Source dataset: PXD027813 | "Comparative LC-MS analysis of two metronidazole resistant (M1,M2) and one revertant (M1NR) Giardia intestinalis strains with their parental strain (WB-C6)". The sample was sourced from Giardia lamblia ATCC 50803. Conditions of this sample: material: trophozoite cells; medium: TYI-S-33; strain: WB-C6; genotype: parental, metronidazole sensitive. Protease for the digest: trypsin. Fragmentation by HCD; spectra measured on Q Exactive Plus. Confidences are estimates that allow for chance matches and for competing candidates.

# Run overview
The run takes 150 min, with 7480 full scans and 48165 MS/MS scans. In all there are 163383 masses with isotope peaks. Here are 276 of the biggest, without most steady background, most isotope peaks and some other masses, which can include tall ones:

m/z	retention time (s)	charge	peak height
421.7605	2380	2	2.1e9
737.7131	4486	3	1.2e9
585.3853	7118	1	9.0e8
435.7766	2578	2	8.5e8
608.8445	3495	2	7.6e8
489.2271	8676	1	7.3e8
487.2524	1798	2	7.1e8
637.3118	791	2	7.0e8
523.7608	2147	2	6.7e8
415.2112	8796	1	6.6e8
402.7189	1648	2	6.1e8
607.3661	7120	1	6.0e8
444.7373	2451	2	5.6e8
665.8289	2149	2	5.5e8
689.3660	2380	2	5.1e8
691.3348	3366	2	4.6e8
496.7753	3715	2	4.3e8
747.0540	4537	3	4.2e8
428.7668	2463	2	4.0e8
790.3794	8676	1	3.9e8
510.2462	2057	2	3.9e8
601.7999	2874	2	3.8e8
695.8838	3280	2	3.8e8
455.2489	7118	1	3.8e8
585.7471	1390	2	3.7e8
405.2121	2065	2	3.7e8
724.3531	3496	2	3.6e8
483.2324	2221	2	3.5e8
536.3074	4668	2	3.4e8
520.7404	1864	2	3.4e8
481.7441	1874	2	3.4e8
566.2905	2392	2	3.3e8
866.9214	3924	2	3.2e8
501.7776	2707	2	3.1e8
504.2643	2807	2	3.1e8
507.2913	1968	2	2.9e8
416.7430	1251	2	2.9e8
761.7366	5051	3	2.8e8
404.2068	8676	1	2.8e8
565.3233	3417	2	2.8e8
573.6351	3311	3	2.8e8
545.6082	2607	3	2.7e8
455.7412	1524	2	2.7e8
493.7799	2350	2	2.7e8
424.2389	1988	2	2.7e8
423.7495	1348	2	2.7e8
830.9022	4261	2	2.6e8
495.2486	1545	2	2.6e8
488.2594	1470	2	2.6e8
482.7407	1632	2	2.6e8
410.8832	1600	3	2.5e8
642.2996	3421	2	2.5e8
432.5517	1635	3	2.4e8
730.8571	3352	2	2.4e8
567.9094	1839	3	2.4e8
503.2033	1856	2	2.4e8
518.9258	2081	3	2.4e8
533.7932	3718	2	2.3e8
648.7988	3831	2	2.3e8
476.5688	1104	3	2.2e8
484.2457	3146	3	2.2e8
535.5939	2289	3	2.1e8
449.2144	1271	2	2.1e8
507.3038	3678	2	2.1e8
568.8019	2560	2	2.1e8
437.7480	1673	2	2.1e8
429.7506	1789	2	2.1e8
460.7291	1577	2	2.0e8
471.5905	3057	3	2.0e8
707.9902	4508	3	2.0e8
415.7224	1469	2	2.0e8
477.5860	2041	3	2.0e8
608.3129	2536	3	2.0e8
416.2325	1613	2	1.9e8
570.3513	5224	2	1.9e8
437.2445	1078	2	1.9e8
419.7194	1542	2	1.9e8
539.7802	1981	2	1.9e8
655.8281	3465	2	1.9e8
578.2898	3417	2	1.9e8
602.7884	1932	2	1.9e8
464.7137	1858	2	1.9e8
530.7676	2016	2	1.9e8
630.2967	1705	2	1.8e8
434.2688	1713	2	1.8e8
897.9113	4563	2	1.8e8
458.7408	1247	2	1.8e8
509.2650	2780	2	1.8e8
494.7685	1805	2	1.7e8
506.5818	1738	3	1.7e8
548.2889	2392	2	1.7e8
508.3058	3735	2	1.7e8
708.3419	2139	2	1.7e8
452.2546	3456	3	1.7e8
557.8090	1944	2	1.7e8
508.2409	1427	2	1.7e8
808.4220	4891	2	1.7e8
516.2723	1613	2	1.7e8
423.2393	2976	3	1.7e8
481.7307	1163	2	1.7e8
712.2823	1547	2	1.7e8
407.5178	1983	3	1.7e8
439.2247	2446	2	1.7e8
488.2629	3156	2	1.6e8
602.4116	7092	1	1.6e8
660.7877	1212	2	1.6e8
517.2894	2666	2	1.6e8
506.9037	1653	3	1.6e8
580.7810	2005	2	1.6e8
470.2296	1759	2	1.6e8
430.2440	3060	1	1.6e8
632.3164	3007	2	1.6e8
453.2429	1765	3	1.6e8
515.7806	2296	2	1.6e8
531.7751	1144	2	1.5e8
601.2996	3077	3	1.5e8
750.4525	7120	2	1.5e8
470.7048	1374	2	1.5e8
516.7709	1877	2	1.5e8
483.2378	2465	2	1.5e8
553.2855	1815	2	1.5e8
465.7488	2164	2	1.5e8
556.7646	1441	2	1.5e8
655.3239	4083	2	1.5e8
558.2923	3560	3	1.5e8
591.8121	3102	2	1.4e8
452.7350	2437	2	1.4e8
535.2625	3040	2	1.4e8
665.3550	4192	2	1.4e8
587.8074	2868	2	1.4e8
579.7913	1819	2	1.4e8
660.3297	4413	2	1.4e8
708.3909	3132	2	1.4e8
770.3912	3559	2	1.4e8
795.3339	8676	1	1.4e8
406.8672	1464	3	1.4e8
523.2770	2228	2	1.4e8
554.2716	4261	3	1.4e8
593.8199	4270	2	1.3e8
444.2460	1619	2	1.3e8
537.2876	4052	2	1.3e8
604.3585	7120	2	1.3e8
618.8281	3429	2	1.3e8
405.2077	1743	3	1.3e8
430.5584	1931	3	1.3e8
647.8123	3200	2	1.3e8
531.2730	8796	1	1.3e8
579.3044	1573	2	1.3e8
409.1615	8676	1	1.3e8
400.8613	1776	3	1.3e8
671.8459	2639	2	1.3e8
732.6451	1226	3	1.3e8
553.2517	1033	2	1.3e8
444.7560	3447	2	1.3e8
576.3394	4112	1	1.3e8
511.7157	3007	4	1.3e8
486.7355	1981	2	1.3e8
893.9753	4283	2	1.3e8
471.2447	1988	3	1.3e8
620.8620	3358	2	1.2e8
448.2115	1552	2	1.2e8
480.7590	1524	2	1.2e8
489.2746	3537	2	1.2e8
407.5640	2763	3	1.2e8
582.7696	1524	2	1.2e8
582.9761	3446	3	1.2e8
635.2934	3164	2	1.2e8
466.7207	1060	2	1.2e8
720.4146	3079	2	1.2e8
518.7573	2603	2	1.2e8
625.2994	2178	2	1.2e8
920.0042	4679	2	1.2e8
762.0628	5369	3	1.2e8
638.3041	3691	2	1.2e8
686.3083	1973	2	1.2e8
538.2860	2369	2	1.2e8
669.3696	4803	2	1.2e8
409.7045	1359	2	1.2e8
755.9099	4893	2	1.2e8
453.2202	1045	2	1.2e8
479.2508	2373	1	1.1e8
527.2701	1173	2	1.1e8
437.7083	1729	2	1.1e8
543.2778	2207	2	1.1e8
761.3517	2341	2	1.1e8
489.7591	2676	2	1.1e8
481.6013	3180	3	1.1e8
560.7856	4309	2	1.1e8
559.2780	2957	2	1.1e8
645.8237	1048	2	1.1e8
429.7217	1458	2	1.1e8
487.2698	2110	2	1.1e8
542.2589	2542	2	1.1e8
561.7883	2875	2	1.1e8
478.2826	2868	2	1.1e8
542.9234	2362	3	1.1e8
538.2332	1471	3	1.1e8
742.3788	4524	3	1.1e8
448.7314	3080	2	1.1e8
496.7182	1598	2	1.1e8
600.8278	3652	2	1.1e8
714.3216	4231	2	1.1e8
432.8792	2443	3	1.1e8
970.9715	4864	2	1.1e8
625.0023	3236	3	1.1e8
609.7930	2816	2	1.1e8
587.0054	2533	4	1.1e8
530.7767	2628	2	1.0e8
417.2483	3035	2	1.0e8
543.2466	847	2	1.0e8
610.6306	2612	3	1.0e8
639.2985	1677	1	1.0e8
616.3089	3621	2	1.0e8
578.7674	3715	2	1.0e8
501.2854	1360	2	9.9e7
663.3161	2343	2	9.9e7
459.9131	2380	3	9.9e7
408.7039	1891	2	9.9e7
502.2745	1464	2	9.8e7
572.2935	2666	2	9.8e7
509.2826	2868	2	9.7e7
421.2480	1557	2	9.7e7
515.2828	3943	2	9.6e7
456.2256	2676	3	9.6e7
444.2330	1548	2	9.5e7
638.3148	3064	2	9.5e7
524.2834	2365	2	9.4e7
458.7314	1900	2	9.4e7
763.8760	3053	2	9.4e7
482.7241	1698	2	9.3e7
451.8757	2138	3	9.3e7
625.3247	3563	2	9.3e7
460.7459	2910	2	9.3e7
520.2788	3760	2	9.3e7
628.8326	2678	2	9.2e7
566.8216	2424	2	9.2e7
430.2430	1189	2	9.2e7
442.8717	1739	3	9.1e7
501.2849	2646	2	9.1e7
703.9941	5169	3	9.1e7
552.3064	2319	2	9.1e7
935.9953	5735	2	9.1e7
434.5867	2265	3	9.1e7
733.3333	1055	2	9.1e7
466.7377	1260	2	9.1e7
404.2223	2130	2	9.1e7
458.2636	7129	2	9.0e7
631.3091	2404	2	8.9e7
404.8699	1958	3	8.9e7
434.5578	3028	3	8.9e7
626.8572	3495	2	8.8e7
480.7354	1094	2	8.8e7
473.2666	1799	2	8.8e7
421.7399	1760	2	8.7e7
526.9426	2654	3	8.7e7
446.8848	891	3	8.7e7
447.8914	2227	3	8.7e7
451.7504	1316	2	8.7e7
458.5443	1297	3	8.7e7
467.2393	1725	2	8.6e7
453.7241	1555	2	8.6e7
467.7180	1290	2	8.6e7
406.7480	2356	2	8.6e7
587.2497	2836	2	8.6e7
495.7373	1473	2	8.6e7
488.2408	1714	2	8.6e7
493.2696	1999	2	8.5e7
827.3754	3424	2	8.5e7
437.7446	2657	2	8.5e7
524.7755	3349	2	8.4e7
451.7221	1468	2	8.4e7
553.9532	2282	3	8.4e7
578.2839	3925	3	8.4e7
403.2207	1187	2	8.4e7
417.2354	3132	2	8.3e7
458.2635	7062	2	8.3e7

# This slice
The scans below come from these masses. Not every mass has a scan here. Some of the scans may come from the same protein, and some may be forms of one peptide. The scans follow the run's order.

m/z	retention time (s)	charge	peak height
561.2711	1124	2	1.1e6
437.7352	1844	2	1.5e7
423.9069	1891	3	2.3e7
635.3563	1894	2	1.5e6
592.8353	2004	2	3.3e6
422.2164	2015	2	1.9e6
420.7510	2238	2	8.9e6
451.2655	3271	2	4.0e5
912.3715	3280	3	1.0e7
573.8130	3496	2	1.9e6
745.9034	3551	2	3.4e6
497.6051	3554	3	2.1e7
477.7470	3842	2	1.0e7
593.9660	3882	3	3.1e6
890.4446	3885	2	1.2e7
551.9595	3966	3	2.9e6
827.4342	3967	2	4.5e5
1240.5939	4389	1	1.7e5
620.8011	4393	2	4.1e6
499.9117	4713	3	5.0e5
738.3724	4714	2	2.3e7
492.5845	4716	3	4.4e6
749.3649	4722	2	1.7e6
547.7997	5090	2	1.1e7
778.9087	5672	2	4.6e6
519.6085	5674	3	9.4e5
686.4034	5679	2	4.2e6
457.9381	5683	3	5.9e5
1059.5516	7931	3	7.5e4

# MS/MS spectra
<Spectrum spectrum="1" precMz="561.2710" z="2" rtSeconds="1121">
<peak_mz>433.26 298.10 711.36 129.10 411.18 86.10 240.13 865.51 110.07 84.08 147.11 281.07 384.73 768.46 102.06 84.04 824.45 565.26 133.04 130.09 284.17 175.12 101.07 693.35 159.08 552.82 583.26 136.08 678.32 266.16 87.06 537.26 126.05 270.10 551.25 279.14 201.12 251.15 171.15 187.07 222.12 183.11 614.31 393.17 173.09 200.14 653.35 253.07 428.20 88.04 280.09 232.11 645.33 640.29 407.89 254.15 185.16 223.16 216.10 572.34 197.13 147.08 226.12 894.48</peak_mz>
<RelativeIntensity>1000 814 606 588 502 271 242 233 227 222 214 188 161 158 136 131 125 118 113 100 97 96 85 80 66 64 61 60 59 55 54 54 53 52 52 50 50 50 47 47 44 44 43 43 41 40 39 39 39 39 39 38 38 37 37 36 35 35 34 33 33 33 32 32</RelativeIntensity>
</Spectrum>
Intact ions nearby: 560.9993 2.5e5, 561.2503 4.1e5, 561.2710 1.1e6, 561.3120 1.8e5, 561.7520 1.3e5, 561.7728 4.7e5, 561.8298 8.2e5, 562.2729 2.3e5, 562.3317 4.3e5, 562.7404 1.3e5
Interpreted peaks: 147.11 (y(1)) | 284.17 (y(2)) | 279.14 (y(4)++) | 614.31 (y(5)) | 711.36 (y(6)) | 824.45 (y(7)) | 298.10 (b(2)) | 411.18 (b(3)) | 565.26 (b(5)) | 129.10 (y(1)-H2O) | 130.09 (y(1)-NH3) | 266.16 (y(2)-H2O) | 280.09 (b(2)-H2O) | 393.17 (b(3)-H2O) | 133.04 (a(1)) | 270.10 (a(2)) | 537.26 (a(5)) | 223.16 (internal HI-CO) | 251.15 (internal HI) | 428.20 (internal IPGC(+57.02)) | 84.08 (immonium K-NH3) | 86.10 (immonium L/I) | 110.07 (immonium H)
Call: C(+57.02)HIPGC(+57.02)LHK (99%)

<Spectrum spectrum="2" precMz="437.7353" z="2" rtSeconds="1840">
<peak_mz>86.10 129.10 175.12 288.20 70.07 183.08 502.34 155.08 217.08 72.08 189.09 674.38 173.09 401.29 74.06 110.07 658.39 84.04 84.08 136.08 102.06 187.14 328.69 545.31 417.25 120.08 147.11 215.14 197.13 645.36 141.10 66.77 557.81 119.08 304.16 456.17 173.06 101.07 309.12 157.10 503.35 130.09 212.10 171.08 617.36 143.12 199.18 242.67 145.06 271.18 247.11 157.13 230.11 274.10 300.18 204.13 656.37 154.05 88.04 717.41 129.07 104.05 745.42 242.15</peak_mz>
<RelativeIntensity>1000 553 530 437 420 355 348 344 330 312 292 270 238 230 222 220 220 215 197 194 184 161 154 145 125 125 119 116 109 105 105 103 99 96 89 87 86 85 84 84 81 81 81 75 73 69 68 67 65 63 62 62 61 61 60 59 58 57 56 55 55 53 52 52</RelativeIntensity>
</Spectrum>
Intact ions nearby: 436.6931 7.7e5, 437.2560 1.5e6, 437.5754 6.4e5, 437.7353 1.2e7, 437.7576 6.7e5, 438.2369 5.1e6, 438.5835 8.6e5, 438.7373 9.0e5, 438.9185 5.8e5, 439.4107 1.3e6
Interpreted peaks: 175.12 (y(1)) | 288.20 (y(2)) | 401.29 (y(3)) | 502.34 (y(4)) | 617.36 (y(5)) | 674.38 (y(6)) | 745.42 (y(7)) | 271.18 (y(2)-NH3) | 242.67 (y(4)-H2O++) | 300.18 (y(5)-H2O++) | 656.37 (y(6)-H2O) | 328.69 (y(6)-H2O++) | 183.08 (b(2)-H2O) | 456.17 (b(5)-H2O) | 102.06 (a(1)) | 173.09 (a(2)) | 230.11 (a(3)) | 274.10 (internal GDT) | 74.06 (immonium T) | 84.04 (immonium E-H2O) | 86.10 (immonium L/I) | 88.04 (immonium D)
Call: EAGDTILR (99%)

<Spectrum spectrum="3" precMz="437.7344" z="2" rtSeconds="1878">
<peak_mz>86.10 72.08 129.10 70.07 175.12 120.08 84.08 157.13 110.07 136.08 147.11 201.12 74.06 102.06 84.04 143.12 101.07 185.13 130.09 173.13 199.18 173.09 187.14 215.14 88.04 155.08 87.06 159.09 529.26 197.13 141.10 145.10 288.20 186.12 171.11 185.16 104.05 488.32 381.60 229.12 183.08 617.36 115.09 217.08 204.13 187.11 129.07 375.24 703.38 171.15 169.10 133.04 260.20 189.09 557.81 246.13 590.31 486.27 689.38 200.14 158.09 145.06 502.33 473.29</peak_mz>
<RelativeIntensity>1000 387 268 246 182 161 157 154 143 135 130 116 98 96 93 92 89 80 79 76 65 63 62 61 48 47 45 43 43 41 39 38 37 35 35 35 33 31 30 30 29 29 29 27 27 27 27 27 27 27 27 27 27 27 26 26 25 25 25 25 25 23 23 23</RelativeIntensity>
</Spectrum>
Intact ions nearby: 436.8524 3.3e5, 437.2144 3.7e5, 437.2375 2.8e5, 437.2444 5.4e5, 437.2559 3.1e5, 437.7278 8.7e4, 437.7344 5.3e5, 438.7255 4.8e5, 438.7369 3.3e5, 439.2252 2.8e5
Same precursor as scan 2. Shared peaks include scan 2's y(1), y(2), y(4) and y(5).
Interpreted peaks: 175.12 (y(1)) | 288.20 (y(2)) | 502.33 (y(4)) | 617.36 (y(5)) | 158.09 (y(1)-NH3) | 183.08 (b(2)-H2O) | 102.06 (a(1)) | 173.09 (a(2)) | 74.06 (immonium T) | 84.04 (immonium E-H2O) | 86.10 (immonium L/I) | 88.04 (immonium D)
Call: EAGDTILR (95%)

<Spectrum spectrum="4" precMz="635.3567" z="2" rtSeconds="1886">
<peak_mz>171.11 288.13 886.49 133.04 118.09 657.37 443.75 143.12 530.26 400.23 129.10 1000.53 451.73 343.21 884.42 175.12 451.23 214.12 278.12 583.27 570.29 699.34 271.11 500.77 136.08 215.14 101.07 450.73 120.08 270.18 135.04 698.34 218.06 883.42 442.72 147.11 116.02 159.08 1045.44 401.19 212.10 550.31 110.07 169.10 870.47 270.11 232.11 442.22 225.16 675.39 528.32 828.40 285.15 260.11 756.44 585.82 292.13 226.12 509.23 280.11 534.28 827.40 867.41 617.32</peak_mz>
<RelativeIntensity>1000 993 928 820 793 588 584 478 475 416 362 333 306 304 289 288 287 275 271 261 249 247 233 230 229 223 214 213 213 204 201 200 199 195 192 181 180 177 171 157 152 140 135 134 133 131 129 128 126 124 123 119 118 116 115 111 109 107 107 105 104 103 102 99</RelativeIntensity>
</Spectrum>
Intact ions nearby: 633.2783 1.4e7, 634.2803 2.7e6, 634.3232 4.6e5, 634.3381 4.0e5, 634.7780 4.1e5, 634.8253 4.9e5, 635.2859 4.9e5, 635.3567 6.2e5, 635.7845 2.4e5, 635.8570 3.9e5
Interpreted peaks: 175.12 (y(1)) | 343.21 (y(3)) | 528.32 (y(5)) | 675.39 (y(6)) | 886.49 (y(8)) | 443.75 (y(8)++) | 1000.53 (y(9)) | 500.77 (y(9)++) | 550.31 (y(10)++) | 585.82 (y(11)++) | 171.11 (b(2)) | 270.18 (b(3)) | 143.12 (a(2)) | 285.15 (internal AVN) | 120.08 (immonium F)
Call: VAVNPNFGKPAR (99%)

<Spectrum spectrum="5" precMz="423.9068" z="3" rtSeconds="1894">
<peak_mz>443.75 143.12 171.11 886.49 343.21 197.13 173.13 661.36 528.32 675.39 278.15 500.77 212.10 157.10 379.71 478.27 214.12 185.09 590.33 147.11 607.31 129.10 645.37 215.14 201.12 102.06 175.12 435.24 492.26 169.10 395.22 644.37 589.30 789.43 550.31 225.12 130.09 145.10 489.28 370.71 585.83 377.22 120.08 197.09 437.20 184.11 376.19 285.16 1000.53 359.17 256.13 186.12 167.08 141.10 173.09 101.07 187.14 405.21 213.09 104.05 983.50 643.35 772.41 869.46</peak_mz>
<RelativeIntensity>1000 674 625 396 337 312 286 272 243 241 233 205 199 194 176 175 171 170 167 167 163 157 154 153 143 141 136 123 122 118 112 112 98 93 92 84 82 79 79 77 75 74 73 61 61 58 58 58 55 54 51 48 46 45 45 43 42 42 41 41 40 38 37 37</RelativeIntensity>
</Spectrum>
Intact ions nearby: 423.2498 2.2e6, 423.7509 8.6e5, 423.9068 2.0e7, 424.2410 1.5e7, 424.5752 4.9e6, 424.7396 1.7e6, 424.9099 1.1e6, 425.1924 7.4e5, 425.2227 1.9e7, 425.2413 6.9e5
The same neutral mass as scan 4, at another charge and at about the same time. Recurring here: scan 4's y(5), y(6), y(8), y(8)++, y(9), y(9)++, y(10)++ and y(11)++.
Interpreted peaks: 175.12 (y(1)) | 343.21 (y(3)) | 528.32 (y(5)) | 675.39 (y(6)) | 789.43 (y(7)) | 395.22 (y(7)++) | 886.49 (y(8)) | 443.75 (y(8)++) | 1000.53 (y(9)) | 500.77 (y(9)++) | 550.31 (y(10)++) | 585.83 (y(11)++) | 171.11 (b(2)) | 772.41 (y(7)-NH3) | 869.46 (y(8)-NH3) | 435.24 (y(8)-NH3++) | 983.50 (y(9)-NH3) | 492.26 (y(9)-NH3++) | 143.12 (a(2)) | 141.10 (internal PA-CO) | 169.10 (internal PA) | 184.11 (internal NP-CO) | 186.12 (internal GK) | 212.10 (internal NP) | 214.12 (internal VN) | 285.16 (internal AVN) | 359.17 (internal PNF) | 120.08 (immonium F)
Call: VAVNPNFGKPAR (99%)

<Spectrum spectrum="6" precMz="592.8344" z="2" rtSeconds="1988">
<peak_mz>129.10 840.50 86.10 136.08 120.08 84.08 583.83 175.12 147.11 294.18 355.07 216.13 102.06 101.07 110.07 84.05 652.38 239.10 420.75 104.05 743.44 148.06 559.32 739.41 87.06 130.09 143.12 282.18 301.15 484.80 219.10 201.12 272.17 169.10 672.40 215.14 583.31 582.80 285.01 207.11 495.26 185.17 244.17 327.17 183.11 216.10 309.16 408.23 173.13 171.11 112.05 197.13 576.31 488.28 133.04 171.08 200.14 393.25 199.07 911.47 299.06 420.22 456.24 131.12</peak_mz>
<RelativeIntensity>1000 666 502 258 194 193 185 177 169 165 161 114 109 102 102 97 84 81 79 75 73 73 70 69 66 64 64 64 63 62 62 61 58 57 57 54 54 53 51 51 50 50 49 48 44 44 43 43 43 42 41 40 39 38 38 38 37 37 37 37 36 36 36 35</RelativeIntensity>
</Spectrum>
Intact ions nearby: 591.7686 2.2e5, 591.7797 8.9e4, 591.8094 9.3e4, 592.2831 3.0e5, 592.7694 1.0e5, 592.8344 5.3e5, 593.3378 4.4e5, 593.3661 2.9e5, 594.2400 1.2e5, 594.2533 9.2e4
Interpreted peaks: 175.12 (y(1)) | 488.28 (y(4)) | 559.32 (y(5)) | 672.40 (y(6)) | 743.44 (y(7)) | 840.50 (y(8)) | 420.75 (y(8)++) | 484.80 (y(9)++) | 199.07 (b(2)-H2O) | 327.17 (b(3)-H2O) | 495.26 (b(5)-H2O) | 102.06 (a(1)) | 583.83 (p-H2O++) | 282.18 (internal PAL) | 84.05 (immonium E-H2O) | 84.08 (immonium K-NH3) | 86.10 (immonium L/I)
Call: ESKPALAAIER (99%)

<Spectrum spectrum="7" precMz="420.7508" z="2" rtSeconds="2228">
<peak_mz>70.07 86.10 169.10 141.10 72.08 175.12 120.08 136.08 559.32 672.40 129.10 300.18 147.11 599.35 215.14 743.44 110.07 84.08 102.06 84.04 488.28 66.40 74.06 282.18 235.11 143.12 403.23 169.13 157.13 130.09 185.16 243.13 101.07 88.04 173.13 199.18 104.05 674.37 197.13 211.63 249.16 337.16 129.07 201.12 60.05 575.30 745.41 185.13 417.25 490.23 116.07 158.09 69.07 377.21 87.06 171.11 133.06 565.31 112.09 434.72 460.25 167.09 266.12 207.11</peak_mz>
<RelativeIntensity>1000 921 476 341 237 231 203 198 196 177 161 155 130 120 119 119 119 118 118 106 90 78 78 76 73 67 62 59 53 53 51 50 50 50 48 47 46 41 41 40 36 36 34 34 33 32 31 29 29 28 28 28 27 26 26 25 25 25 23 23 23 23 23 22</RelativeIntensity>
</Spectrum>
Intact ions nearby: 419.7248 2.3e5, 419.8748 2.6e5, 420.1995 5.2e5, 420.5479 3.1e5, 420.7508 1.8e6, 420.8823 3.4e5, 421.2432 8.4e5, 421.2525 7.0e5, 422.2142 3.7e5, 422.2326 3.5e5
Against scan 6, the neutral mass is about 344.17 Da lighter. The peaks in common include that scan's y(1), y(4), y(5), y(6) and y(7).
Interpreted peaks: 175.12 (y(1)) | 417.25 (y(3)) | 488.28 (y(4)) | 559.32 (y(5)) | 672.40 (y(6)) | 743.44 (y(7)) | 169.10 (b(2)) | 282.18 (b(3)) | 158.09 (y(1)-NH3) | 141.10 (a(2)) | 157.13 (internal AL-CO) | 185.13 (internal AL) | 215.14 (internal IE-CO) | 243.13 (internal IE) | 70.07 (immonium P) | 84.04 (immonium E-H2O) | 86.10 (immonium L/I) | 102.06 (immonium E) | 112.09 (immonium R-NH3)
Call: PALAAIER (99%)

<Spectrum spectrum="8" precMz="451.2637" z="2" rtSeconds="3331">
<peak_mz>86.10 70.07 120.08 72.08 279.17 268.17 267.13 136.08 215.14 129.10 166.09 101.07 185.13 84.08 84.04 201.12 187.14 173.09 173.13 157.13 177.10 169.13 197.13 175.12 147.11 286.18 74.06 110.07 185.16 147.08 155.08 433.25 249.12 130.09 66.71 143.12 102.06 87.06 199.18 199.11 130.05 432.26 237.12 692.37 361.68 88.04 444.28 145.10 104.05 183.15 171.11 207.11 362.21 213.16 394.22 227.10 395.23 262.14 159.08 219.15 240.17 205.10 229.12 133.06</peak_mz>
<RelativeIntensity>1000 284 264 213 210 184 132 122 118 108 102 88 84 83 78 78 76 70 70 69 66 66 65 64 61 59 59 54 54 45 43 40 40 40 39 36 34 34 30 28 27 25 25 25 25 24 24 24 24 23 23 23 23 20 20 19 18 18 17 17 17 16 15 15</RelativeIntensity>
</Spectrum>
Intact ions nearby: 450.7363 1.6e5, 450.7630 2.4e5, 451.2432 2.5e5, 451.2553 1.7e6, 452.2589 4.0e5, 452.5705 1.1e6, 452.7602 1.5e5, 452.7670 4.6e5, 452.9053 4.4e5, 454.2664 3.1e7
Interpreted peaks: none made
Call: none found

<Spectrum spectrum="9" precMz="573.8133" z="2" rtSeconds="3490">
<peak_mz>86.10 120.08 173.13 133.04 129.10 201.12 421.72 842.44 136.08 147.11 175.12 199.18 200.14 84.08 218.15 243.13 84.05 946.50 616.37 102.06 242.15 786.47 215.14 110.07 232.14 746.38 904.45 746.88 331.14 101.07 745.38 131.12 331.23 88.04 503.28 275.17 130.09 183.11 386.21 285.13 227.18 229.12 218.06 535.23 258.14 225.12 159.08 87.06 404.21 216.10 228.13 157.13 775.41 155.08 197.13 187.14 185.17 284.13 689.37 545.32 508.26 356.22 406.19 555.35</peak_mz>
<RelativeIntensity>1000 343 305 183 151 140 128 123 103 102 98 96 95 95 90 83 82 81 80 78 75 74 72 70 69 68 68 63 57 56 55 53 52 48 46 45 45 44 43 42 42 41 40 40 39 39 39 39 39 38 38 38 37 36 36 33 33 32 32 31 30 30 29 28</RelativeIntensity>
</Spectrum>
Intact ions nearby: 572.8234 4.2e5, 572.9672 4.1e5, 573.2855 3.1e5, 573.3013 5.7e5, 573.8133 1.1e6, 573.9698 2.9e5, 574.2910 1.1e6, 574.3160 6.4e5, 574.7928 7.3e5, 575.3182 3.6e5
Interpreted peaks: 147.11 (y(1)) | 275.17 (y(2)) | 404.21 (y(3)) | 503.28 (y(4)) | 616.37 (y(5)) | 786.47 (y(7)) | 946.50 (y(8)) | 201.12 (b(2)) | 129.10 (y(1)-H2O) | 130.09 (y(1)-NH3) | 258.14 (y(2)-NH3) | 386.21 (y(3)-H2O) | 356.22 (y(6)-H2O++) | 183.11 (b(2)-H2O) | 173.13 (a(2)) | 331.14 (internal LC(+57.02)G) | 84.05 (immonium E-H2O) | 84.08 (immonium K-NH3) | 86.10 (immonium L/I) | 101.07 (immonium Q) | 102.06 (immonium E) | 133.04 (immonium C(cam))
Call: SLC(+57.02)GILVEQK (99%)

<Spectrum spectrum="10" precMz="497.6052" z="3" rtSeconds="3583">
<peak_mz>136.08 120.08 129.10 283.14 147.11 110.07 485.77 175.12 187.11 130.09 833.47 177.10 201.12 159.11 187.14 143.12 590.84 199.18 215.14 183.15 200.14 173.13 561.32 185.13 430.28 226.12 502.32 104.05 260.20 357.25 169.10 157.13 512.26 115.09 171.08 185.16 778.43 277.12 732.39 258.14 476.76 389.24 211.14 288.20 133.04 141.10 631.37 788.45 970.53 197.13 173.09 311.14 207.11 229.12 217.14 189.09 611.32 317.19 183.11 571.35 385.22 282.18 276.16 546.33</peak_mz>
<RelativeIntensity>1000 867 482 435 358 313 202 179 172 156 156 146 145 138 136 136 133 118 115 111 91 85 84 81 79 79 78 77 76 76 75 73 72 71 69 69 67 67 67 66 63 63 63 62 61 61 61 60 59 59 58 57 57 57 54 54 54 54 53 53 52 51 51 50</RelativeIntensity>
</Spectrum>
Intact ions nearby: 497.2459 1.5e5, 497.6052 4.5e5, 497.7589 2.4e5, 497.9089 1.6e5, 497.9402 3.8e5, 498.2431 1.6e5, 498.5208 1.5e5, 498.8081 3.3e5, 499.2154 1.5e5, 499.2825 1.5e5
Interpreted peaks: 147.11 (y(1)) | 260.20 (y(2)) | 833.47 (y(8)) | 970.53 (y(9)) | 485.77 (y(9)++) | 590.84 (y(11)++) | 311.14 (b(2)) | 129.10 (y(1)-H2O) | 130.09 (y(1)-NH3) | 476.76 (y(9)-H2O++) | 283.14 (a(2)) | 157.13 (internal LA-CO) | 173.13 (internal SL-CO) | 183.11 (internal SL-H2O) | 183.15 (internal PL-CO) | 185.13 (internal LA) | 201.12 (internal SL) | 211.14 (internal PL) | 110.07 (immonium H) | 120.08 (immonium F) | 136.08 (immonium Y)
Call: YFPLHSSLASQIK (99%)

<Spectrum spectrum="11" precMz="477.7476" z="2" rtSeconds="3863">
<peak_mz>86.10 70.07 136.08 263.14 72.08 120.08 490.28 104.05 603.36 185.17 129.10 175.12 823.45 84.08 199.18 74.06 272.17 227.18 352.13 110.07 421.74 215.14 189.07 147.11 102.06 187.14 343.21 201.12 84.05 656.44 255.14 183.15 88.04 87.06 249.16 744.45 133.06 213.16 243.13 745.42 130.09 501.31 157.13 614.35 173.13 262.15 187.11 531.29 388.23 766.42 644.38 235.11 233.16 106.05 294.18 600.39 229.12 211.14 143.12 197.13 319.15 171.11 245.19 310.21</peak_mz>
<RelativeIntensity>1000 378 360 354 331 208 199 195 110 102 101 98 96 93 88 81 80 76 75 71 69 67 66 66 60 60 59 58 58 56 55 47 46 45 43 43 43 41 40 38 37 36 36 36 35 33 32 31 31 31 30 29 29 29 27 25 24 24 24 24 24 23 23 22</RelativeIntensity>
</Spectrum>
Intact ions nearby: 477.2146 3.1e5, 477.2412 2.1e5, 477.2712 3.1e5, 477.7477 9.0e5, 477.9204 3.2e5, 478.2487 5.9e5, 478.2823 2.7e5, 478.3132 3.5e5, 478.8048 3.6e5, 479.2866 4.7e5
Interpreted peaks: 175.12 (y(1)) | 272.17 (y(2)) | 343.21 (y(3)) | 490.28 (y(4)) | 603.36 (y(5)) | 766.42 (y(6)) | 823.45 (y(7)) | 189.07 (b(2)) | 352.13 (b(3)) | 255.14 (y(2)-NH3) | 70.07 (immonium P) | 86.10 (immonium L/I) | 104.05 (immonium M) | 120.08 (immonium F) | 136.08 (immonium Y)
Call: MGYLFAPR (99%)

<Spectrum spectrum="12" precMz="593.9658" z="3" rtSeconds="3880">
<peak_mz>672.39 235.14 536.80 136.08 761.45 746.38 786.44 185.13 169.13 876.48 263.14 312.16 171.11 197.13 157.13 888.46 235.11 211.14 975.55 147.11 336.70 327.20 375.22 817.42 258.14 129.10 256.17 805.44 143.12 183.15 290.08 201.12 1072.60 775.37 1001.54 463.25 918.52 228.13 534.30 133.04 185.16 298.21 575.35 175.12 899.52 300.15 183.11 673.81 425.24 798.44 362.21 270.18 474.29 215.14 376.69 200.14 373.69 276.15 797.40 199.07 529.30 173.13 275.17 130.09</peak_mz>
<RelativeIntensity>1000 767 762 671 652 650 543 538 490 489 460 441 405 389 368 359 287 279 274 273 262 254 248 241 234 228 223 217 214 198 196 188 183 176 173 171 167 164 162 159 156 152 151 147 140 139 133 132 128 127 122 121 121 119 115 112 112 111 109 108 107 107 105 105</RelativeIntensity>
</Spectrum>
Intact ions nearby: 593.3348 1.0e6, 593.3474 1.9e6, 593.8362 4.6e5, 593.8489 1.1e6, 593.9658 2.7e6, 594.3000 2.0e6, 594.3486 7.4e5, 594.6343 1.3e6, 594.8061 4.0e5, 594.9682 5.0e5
Interpreted peaks: 147.11 (y(1)) | 276.15 (y(2)) | 375.22 (y(3)) | 474.29 (y(4)) | 575.35 (y(5)) | 672.39 (y(6)) | 336.70 (y(6)++) | 786.44 (y(7)) | 899.52 (y(8)) | 263.14 (b(2)) | 362.21 (b(3)) | 463.25 (b(4)) | 129.10 (y(1)-H2O) | 130.09 (y(1)-NH3) | 258.14 (y(2)-H2O) | 235.14 (a(2)) | 133.04 (immonium C(cam)) | 136.08 (immonium Y)
Call: YVVTEC(+57.02)EINPTVVEK (99%)

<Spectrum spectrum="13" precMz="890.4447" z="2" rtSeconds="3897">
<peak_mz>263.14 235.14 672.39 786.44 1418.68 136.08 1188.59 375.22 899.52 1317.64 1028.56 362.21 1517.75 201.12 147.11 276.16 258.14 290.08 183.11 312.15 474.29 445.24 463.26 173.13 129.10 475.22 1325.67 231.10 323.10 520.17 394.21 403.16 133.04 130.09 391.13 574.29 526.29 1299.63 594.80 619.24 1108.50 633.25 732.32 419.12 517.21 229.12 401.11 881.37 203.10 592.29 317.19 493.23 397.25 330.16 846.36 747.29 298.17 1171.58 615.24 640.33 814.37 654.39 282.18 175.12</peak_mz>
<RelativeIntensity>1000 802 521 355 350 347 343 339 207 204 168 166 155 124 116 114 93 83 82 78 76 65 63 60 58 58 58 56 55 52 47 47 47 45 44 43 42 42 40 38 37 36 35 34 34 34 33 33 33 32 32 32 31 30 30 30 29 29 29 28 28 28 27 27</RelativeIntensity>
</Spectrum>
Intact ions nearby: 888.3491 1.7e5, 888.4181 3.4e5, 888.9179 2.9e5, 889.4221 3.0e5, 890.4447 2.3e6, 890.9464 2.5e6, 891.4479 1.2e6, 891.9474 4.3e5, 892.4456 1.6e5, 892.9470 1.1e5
Same neutral mass as scan 12, at another charge and at about the same time. Shared peaks include scan 12's b(4), y(1), y(2), y(3), y(4), y(6), y(7) and y(8).
Interpreted peaks: 147.11 (y(1)) | 276.16 (y(2)) | 375.22 (y(3)) | 474.29 (y(4)) | 672.39 (y(6)) | 786.44 (y(7)) | 899.52 (y(8)) | 1028.56 (y(9)) | 1188.59 (y(10)) | 594.80 (y(10)++) | 1317.64 (y(11)) | 1418.68 (y(12)) | 1517.75 (y(13)) | 263.14 (b(2)) | 362.21 (b(3)) | 463.26 (b(4)) | 592.29 (b(5)) | 881.37 (b(7)) | 1108.50 (b(9)) | 129.10 (y(1)-H2O) | 130.09 (y(1)-NH3) | 258.14 (y(2)-H2O) | 654.39 (y(6)-H2O) | 1299.63 (y(11)-H2O) | 445.24 (b(4)-H2O) | 574.29 (b(5)-H2O) | 235.14 (a(2)) | 173.13 (internal VT-CO) | 183.11 (internal VT-H2O) | 201.12 (internal VT) | 203.10 (internal TE-CO) | 229.12 (internal VE) | 231.10 (internal TE) | 290.08 (internal EC(+57.02)) | 298.17 (internal PTV) | 312.15 (internal VTE-H2O) | 330.16 (internal VTE) | 391.13 (internal TEC(+57.02)) | 397.25 (internal PTVV) | 401.11 (internal EC(+57.02)E-H2O) | 403.16 (internal C(+57.02)EI) | 419.12 (internal EC(+57.02)E) | 517.21 (internal C(+57.02)EIN) | 520.17 (internal TEC(+57.02)E) | 526.29 (internal PTVVE) | 133.04 (immonium C(cam)) | 136.08 (immonium Y)
Call: YVVTEC(+57.02)EINPTVVEK (99%)

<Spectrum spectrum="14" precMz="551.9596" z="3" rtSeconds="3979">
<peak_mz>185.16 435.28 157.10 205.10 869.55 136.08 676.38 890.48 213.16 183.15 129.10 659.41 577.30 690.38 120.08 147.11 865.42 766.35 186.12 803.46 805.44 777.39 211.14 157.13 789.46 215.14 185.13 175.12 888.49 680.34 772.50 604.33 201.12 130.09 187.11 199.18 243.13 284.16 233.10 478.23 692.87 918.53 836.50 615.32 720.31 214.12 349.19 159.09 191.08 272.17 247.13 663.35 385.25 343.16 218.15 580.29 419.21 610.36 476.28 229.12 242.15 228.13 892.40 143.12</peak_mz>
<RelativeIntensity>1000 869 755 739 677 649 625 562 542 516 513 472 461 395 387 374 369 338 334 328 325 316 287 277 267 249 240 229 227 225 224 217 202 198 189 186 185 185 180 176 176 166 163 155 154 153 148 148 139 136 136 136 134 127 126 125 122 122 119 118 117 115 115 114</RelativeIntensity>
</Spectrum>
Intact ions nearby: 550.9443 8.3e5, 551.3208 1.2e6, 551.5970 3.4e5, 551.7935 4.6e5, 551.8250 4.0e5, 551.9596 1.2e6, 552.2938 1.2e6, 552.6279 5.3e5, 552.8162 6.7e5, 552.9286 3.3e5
Interpreted peaks: 147.11 (y(1)) | 218.15 (y(2)) | 349.19 (y(3)) | 478.23 (y(4)) | 577.30 (y(5)) | 676.38 (y(6)) | 789.46 (y(7)) | 580.29 (b(6)) | 766.35 (b(8)) | 865.42 (b(9)) | 129.10 (y(1)-H2O) | 130.09 (y(1)-NH3) | 201.12 (y(2)-NH3)
Call: SAGHNLEGVIVVEMAK (99%)

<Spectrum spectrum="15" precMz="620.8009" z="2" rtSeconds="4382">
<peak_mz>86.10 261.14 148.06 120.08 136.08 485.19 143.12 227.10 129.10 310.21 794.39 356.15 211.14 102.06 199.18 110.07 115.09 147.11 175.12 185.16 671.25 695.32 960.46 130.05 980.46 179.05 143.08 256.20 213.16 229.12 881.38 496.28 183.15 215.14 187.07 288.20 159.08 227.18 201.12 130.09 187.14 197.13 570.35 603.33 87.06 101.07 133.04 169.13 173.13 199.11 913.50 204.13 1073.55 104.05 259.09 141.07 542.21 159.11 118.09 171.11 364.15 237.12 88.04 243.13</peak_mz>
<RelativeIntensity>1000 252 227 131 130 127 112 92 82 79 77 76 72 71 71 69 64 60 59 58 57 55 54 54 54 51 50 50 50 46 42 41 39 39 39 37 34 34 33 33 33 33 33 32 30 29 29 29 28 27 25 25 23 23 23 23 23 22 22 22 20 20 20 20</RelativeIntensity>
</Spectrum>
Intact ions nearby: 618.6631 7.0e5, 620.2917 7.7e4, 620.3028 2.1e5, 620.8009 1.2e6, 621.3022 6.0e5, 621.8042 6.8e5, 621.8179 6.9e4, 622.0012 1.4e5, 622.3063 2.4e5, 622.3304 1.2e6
Interpreted peaks: 148.06 (y(1)) | 261.14 (y(2)) | 570.35 (y(5)) | 187.07 (b(2)) | 542.21 (b(5)) | 671.25 (b(6)) | 881.38 (b(8)) | 980.46 (b(9)) | 130.05 (y(1)-H2O) | 243.13 (y(2)-H2O) | 159.08 (a(2)) | 183.15 (internal PL-CO) | 185.16 (internal LV-CO) | 199.11 (internal PE-CO) | 211.14 (internal PL) | 213.16 (internal LV) | 227.10 (internal PE) | 259.09 (internal EE) | 310.21 (internal PLV) | 356.15 (internal PEE) | 485.19 (internal PEEE) | 695.32 (internal PEEEPL) | 86.10 (immonium L/I) | 88.04 (immonium D) | 102.06 (immonium E)
Call: ADPEEEPLVIE (99%)

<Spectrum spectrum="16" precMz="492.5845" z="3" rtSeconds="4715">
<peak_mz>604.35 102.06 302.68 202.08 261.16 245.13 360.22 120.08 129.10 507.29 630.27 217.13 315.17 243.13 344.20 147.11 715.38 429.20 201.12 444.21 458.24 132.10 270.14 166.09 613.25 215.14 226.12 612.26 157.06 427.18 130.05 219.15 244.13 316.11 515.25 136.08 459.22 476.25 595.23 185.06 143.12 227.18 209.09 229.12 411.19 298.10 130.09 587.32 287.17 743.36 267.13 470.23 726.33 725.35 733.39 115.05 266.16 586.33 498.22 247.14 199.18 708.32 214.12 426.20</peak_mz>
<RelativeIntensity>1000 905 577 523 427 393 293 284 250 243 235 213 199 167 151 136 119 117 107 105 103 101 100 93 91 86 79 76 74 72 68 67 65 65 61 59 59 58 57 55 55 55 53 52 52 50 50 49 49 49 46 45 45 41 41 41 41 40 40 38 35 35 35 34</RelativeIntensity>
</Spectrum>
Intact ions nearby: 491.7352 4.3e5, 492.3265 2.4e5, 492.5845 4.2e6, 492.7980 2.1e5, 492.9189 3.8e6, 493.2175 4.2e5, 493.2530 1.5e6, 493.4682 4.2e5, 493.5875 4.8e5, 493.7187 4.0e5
Interpreted peaks: 147.11 (y(1)) | 261.16 (y(2)) | 360.22 (y(3)) | 507.29 (y(4)) | 604.35 (y(5)) | 302.68 (y(5)++) | 733.39 (y(6)) | 202.08 (b(2)) | 315.17 (b(3)) | 444.21 (b(4)) | 515.25 (b(5)) | 630.27 (b(6)) | 743.36 (b(7)) | 129.10 (y(1)-H2O) | 130.09 (y(1)-NH3) | 244.13 (y(2)-NH3) | 587.32 (y(5)-NH3) | 715.38 (y(6)-H2O) | 185.06 (b(2)-NH3) | 426.20 (b(4)-H2O) | 427.18 (b(4)-NH3) | 498.22 (b(5)-NH3) | 612.26 (b(6)-H2O) | 613.25 (b(6)-NH3) | 725.35 (b(7)-H2O) | 726.33 (b(7)-NH3) | 287.17 (a(3)) | 201.12 (internal DL-CO) | 214.12 (internal VN) | 215.14 (internal IE-CO) | 217.13 (internal PF-CO) | 219.15 (internal FV-CO) | 229.12 (internal DL) | 243.13 (internal IE) | 245.13 (internal PF) | 247.14 (internal FV) | 298.10 (internal EAD-H2O) | 316.11 (internal EAD) | 344.20 (internal PFV) | 429.20 (internal IEAD) | 458.24 (internal PFVN) | 102.06 (immonium E) | 120.08 (immonium F)
Call: SNIEADLEPFVNK (99%)

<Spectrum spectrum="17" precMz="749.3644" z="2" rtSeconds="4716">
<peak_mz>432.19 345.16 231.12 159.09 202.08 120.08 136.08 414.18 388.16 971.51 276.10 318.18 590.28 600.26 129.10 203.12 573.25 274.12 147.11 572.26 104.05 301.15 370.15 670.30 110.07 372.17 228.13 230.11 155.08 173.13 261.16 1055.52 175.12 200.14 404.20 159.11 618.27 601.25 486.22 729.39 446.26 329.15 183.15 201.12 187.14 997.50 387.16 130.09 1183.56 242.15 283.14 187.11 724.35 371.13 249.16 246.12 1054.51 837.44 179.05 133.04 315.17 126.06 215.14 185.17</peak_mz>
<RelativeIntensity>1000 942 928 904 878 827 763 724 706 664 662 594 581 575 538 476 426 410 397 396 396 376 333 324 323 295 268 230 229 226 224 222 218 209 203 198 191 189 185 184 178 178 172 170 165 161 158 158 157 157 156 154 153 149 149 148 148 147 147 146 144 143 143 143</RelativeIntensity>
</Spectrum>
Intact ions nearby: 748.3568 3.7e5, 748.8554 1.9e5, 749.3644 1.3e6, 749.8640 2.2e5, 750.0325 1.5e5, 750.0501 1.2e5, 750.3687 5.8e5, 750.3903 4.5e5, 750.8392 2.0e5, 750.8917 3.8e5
Interpreted peaks: 147.11 (y(1)) | 261.16 (y(2)) | 1054.51 (y(9)) | 1183.56 (y(10)) | 202.08 (b(2)) | 315.17 (b(3)) | 129.10 (y(1)-H2O) | 130.09 (y(1)-NH3) | 120.08 (immonium F)
Call: SNIEADLEPFVNK with a sodium ion in place of a proton (+21.982 Da); the site is not settled (40%)

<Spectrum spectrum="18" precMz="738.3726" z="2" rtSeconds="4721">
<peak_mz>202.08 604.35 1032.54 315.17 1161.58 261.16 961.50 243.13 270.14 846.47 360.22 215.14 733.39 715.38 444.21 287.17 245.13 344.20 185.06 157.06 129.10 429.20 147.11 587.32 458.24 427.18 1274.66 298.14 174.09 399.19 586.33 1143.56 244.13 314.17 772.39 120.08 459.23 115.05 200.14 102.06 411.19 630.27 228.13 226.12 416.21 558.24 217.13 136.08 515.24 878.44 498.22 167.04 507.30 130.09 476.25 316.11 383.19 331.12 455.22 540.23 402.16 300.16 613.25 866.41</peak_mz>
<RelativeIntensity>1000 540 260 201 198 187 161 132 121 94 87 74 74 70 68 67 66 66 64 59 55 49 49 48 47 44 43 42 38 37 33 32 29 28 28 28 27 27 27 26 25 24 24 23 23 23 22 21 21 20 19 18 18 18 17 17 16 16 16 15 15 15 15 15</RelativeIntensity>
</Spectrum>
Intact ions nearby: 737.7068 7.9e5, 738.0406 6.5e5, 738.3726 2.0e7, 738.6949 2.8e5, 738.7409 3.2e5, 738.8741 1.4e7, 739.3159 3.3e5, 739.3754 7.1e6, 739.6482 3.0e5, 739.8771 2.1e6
The same neutral mass as scan 16, in a different charge state and at about the same time. Recurring here: scan 16's b(5), b(6), y(1), y(2), y(3), y(4), y(5) and y(6).
Interpreted peaks: 147.11 (y(1)) | 261.16 (y(2)) | 360.22 (y(3)) | 507.30 (y(4)) | 604.35 (y(5)) | 733.39 (y(6)) | 846.47 (y(7)) | 961.50 (y(8)) | 1032.54 (y(9)) | 1161.58 (y(10)) | 1274.66 (y(11)) | 202.08 (b(2)) | 315.17 (b(3)) | 444.21 (b(4)) | 515.24 (b(5)) | 630.27 (b(6)) | 129.10 (y(1)-H2O) | 130.09 (y(1)-NH3) | 244.13 (y(2)-NH3) | 587.32 (y(5)-NH3) | 715.38 (y(6)-H2O) | 1143.56 (y(10)-H2O) | 185.06 (b(2)-NH3) | 298.14 (b(3)-NH3) | 427.18 (b(4)-NH3) | 498.22 (b(5)-NH3) | 613.25 (b(6)-NH3) | 174.09 (a(2)) | 287.17 (a(3)) | 416.21 (a(4)) | 200.14 (internal NI-CO) | 215.14 (internal IE-CO) | 217.13 (internal PF-CO) | 228.13 (internal NI) | 243.13 (internal IE) | 245.13 (internal PF) | 300.16 (internal ADL) | 314.17 (internal IEA) | 316.11 (internal EAD) | 344.20 (internal PFV) | 429.20 (internal IEAD) | 458.24 (internal PFVN) | 102.06 (immonium E) | 120.08 (immonium F)
Call: SNIEADLEPFVNK (99%)

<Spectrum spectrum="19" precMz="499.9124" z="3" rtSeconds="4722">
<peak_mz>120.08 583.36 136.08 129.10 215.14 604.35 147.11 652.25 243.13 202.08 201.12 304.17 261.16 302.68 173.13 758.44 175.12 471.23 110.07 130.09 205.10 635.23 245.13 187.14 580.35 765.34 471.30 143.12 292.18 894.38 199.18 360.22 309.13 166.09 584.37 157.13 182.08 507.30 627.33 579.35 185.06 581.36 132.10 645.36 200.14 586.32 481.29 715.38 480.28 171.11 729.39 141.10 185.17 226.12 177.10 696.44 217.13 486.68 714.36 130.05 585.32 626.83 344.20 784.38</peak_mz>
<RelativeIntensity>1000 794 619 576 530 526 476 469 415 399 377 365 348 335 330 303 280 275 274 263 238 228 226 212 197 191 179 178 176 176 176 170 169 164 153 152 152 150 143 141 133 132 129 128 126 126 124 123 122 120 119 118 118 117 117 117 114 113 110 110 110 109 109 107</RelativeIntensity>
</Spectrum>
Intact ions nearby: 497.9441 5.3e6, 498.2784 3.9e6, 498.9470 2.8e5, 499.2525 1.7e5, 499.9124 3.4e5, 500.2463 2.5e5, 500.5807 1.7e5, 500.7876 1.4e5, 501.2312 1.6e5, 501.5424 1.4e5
Compared with scan 16, this peptide measures about 21.98 Da heavier. Recurring here: that scan's b(2), y(1), y(2), y(3), y(4), y(5) and y(5)++. Shifted by that mass: that scan's b(6) to 652.25, b(7) to 765.34.
Interpreted peaks: 147.11 (y(1)) | 261.16 (y(2)) | 360.22 (y(3)) | 507.30 (y(4)) | 604.35 (y(5)) | 302.68 (y(5)++) | 202.08 (b(2)) | 652.25 (b(6)) | 765.34 (b(7)) | 894.38 (b(8)) | 129.10 (y(1)-H2O) | 130.09 (y(1)-NH3) | 715.38 (y(6)-H2O) | 185.06 (b(2)-NH3) | 635.23 (b(6)-NH3) | 344.20 (internal PFV) | 120.08 (immonium F)
Call: SNIEADLEPFVNK with a sodium ion in place of a proton (+21.982 Da) (unlocalised) (90%)

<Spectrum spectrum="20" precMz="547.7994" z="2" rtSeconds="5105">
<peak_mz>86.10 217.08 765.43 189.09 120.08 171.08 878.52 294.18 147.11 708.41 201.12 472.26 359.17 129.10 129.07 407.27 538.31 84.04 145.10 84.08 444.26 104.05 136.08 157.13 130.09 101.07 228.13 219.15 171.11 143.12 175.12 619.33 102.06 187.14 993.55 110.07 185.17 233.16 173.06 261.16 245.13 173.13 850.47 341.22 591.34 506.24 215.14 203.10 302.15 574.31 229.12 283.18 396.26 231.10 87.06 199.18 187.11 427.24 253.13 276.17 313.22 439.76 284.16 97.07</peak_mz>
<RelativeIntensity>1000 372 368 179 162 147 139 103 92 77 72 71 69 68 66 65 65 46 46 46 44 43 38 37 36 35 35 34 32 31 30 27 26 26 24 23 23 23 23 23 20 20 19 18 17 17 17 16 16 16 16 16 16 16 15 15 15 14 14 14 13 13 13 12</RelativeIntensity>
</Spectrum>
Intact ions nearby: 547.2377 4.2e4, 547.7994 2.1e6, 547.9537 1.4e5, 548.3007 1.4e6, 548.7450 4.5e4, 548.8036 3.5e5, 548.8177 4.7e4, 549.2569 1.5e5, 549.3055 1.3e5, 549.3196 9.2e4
Interpreted peaks: 147.11 (y(1)) | 294.18 (y(2)) | 407.27 (y(3)) | 538.31 (y(4)) | 708.41 (y(6)) | 765.43 (y(7)) | 878.52 (y(8)) | 439.76 (y(8)++) | 993.55 (y(9)) | 217.08 (b(2)) | 129.10 (y(1)-H2O) | 130.09 (y(1)-NH3) | 276.17 (y(2)-H2O) | 189.09 (a(2)) | 143.12 (internal IG-CO) | 171.11 (internal IG) | 201.12 (internal DI-CO) | 228.13 (internal IGG) | 229.12 (internal DI) | 233.16 (internal LF-CO) | 245.13 (internal IM) | 261.16 (internal LF) | 302.15 (internal GIM) | 341.22 (internal IGGI) | 359.17 (internal GGIM) | 84.08 (immonium K-NH3) | 86.10 (immonium L/I) | 104.05 (immonium M) | 120.08 (immonium F)
Call: TDIGGIMLFK (99%)

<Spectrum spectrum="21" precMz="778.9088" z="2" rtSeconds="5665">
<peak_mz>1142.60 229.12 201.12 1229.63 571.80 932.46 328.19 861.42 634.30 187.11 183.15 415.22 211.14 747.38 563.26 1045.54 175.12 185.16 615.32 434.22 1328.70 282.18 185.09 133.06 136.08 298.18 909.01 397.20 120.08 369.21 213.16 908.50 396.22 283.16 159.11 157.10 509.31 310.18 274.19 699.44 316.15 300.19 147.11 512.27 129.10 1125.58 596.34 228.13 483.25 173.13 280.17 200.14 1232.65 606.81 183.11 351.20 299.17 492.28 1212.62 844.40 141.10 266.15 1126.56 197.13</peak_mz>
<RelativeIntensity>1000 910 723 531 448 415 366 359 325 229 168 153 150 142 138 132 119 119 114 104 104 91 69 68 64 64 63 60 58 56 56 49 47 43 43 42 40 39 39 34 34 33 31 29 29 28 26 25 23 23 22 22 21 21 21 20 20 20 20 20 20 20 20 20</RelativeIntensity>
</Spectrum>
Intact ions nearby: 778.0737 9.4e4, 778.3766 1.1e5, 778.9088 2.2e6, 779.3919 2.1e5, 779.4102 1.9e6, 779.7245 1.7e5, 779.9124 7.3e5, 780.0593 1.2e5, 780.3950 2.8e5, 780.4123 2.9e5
Interpreted peaks: 175.12 (y(1)) | 274.19 (y(2)) | 434.22 (y(3)) | 563.26 (y(4)) | 634.30 (y(5)) | 747.38 (y(6)) | 861.42 (y(7)) | 932.46 (y(8)) | 1045.54 (y(9)) | 1142.60 (y(10)) | 571.80 (y(10)++) | 1229.63 (y(11)) | 615.32 (y(11)++) | 1328.70 (y(12)) | 229.12 (b(2)) | 328.19 (b(3)) | 415.22 (b(4)) | 512.27 (b(5)) | 844.40 (y(7)-NH3) | 1125.58 (y(10)-NH3) | 606.81 (y(11)-NH3++) | 310.18 (b(3)-H2O) | 397.20 (b(4)-H2O) | 201.12 (a(2)) | 300.19 (a(3)) | 157.10 (internal SP-CO) | 159.11 (internal VS-CO) | 183.15 (internal PL-CO) | 185.09 (internal SP) | 185.16 (internal IV-CO) | 187.11 (internal VS) | 200.14 (internal NL-CO) | 211.14 (internal PL) | 213.16 (internal IV) | 228.13 (internal NL) | 280.17 (internal SPL-H2O) | 282.18 (internal PLA) | 298.18 (internal SPL) | 299.17 (internal LAN) | 369.21 (internal SPLA) | 396.22 (internal PLAN) | 509.31 (internal PLANL)
Call: DIVSPLANLAEC(+57.02)VR (99%)

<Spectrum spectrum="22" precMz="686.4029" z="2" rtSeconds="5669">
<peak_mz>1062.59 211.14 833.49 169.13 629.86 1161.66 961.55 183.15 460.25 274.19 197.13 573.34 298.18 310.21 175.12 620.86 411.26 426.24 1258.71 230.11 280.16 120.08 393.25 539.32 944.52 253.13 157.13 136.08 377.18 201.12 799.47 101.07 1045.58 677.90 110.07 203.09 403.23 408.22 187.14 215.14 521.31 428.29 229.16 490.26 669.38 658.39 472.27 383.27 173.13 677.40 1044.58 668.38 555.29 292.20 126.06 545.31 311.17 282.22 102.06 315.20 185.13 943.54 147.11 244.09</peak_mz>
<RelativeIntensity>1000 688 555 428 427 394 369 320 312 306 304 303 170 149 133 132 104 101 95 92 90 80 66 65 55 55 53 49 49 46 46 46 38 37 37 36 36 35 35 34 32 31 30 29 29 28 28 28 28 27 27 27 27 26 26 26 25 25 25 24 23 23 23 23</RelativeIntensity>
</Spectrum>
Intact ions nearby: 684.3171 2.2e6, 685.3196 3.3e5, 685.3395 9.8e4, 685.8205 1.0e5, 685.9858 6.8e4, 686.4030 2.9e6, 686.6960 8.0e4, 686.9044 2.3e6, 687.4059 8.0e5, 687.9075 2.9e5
Interpreted peaks: 175.12 (y(1)) | 274.19 (y(2)) | 403.23 (y(3)) | 460.25 (y(4)) | 573.34 (y(5)) | 833.49 (y(7)) | 961.55 (y(8)) | 1062.59 (y(9)) | 1161.66 (y(10)) | 1258.71 (y(11)) | 629.86 (y(11)++) | 211.14 (b(2)) | 310.21 (b(3)) | 411.26 (b(4)) | 539.32 (b(5)) | 799.47 (b(7)) | 943.54 (y(8)-H2O) | 944.52 (y(8)-NH3) | 472.27 (y(8)-H2O++) | 1044.58 (y(9)-H2O) | 1045.58 (y(9)-NH3) | 620.86 (y(11)-H2O++) | 292.20 (b(3)-H2O) | 393.25 (b(4)-H2O) | 521.31 (b(5)-H2O) | 668.38 (b(6)-H2O) | 183.15 (a(2)) | 282.22 (a(3)) | 383.27 (a(4)) | 677.40 (p-H2O++) | 169.13 (internal PV-CO) | 173.13 (internal VT-CO) | 197.13 (internal PV) | 201.12 (internal VT) | 230.11 (internal TQ) | 280.16 (internal PVT-H2O) | 298.18 (internal PVT) | 377.18 (internal TQF) | 426.24 (internal PVTQ) | 490.26 (internal TQFL) | 101.07 (immonium Q) | 102.06 (immonium E) | 120.08 (immonium F) | 677.90 (p-H2O++ iso1)
Call: LPVTQFLLGEVR (99%)

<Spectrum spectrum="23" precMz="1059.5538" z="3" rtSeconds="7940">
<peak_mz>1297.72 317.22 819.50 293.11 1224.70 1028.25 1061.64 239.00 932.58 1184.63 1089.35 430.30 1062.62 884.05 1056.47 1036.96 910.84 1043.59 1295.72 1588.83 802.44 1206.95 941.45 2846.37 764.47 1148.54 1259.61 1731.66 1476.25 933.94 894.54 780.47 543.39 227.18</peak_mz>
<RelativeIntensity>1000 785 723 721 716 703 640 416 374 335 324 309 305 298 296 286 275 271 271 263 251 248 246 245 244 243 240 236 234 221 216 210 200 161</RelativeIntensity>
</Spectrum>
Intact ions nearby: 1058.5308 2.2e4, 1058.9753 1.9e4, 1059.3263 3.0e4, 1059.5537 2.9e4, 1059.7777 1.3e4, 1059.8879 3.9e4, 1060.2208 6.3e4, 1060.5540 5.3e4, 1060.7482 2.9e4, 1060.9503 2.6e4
Interpreted peaks: 317.22 (y(3)) | 430.30 (y(4)) | 543.39 (y(5)) | 819.50 (y(7)) | 932.58 (y(8)) | 1061.64 (y(9)) | 1224.70 (y(10)) | 1295.72 (y(11)) | 227.18 (b(2)) | 802.44 (b(8)) | 1184.63 (b(12)) | 1297.72 (b(13)) | 941.45 (b(17)++) | 1588.83 (p++) | 293.11 (internal YE)
Call: ILSSASSRPDGLLYEYEAYELFELIGIK (90%)

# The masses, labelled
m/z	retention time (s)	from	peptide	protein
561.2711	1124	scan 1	C(+57.02)HIPGC(+57.02)LHK	Acyl-CoA synthetase (A0A644F3M5)
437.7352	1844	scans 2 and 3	EAGDTILR	Multidrug MFS transporter (A0A644F7K5)
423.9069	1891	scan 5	VAVNPNFGKPAR	Acyl-CoA synthetase (A0A644F3M5)
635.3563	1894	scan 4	VAVNPNFGKPAR	Acyl-CoA synthetase (A0A644F3M5)
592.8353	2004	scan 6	ESKPALAAIER	Acyl-CoA synthetase (A0A644F3M5)
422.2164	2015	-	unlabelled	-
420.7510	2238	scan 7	PALAAIER	Acyl-CoA synthetase (A0A644F3M5)
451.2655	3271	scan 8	unlabelled	-
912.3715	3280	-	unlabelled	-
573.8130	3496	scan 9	SLC(+57.02)GILVEQK	Multidrug MFS transporter (A0A644F7K5)
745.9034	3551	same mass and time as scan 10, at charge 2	YFPLHSSLASQIK	Acyl-CoA synthetase (A0A644F3M5)
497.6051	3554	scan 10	YFPLHSSLASQIK	Acyl-CoA synthetase (A0A644F3M5)
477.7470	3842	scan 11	MGYLFAPR	Acyl-CoA synthetase (A0A644F3M5)
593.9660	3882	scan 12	YVVTEC(+57.02)EINPTVVEK	Acyl-CoA synthetase (A0A644F3M5)
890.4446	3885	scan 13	YVVTEC(+57.02)EINPTVVEK	Acyl-CoA synthetase (A0A644F3M5)
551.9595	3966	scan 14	SAGHNLEGVIVVEMAK	Acyl-CoA synthetase (A0A644F3M5)
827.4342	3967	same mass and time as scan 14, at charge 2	SAGHNLEGVIVVEMAK	Acyl-CoA synthetase (A0A644F3M5)
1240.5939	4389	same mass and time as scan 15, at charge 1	ADPEEEPLVIE	Multidrug MFS transporter (A0A644F7K5)
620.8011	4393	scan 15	ADPEEEPLVIE	Multidrug MFS transporter (A0A644F7K5)
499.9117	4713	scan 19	SNIEADLEPFVNK, carrying a sodium ion in place of a proton (+21.982 Da) at an undetermined site	Acyl-CoA synthetase (A0A644F3M5)
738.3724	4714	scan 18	SNIEADLEPFVNK	Acyl-CoA synthetase (A0A644F3M5)
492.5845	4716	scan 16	SNIEADLEPFVNK	Acyl-CoA synthetase (A0A644F3M5)
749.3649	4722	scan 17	SNIEADLEPFVNK plus a sodium ion in place of a proton (+21.982 Da), site not determined (only a guess)	Acyl-CoA synthetase (A0A644F3M5), if the peptide is right
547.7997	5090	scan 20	TDIGGIMLFK	Acyl-CoA synthetase (A0A644F3M5)
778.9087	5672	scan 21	DIVSPLANLAEC(+57.02)VR	Acyl-CoA synthetase (A0A644F3M5)
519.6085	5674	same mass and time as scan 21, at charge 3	DIVSPLANLAEC(+57.02)VR	Acyl-CoA synthetase (A0A644F3M5)
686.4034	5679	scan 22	LPVTQFLLGEVR	Acyl-CoA synthetase (A0A644F3M5)
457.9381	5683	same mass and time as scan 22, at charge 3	LPVTQFLLGEVR	Acyl-CoA synthetase (A0A644F3M5)
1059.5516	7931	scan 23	ILSSASSRPDGLLYEYEAYELFELIGIK	Acyl-CoA synthetase (A0A644F3M5)

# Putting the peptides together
- Scans 1, 4, 5, 6, 7, 10, 11, 12, 13, 14, 16, 18, 19, 20, 21, 22 and 23: 13 peptides of Acyl-CoA synthetase (GL50803_0086511, A0A644F3M5). These scans cover residues 23-50, 56-68, 81-99, 102-114, 117-132, 190-212, 223-236, 247-261, 275-286 and 300-307 of its 902 residues. Scan 17 may belong here too.
- Scans 2, 3, 9 and 15: 3 peptides of Multidrug MFS transporter (GL50803_008444, A0A644F7K5). These scans cover residues 91-98, 253-262 and 649-659 of its 659 residues.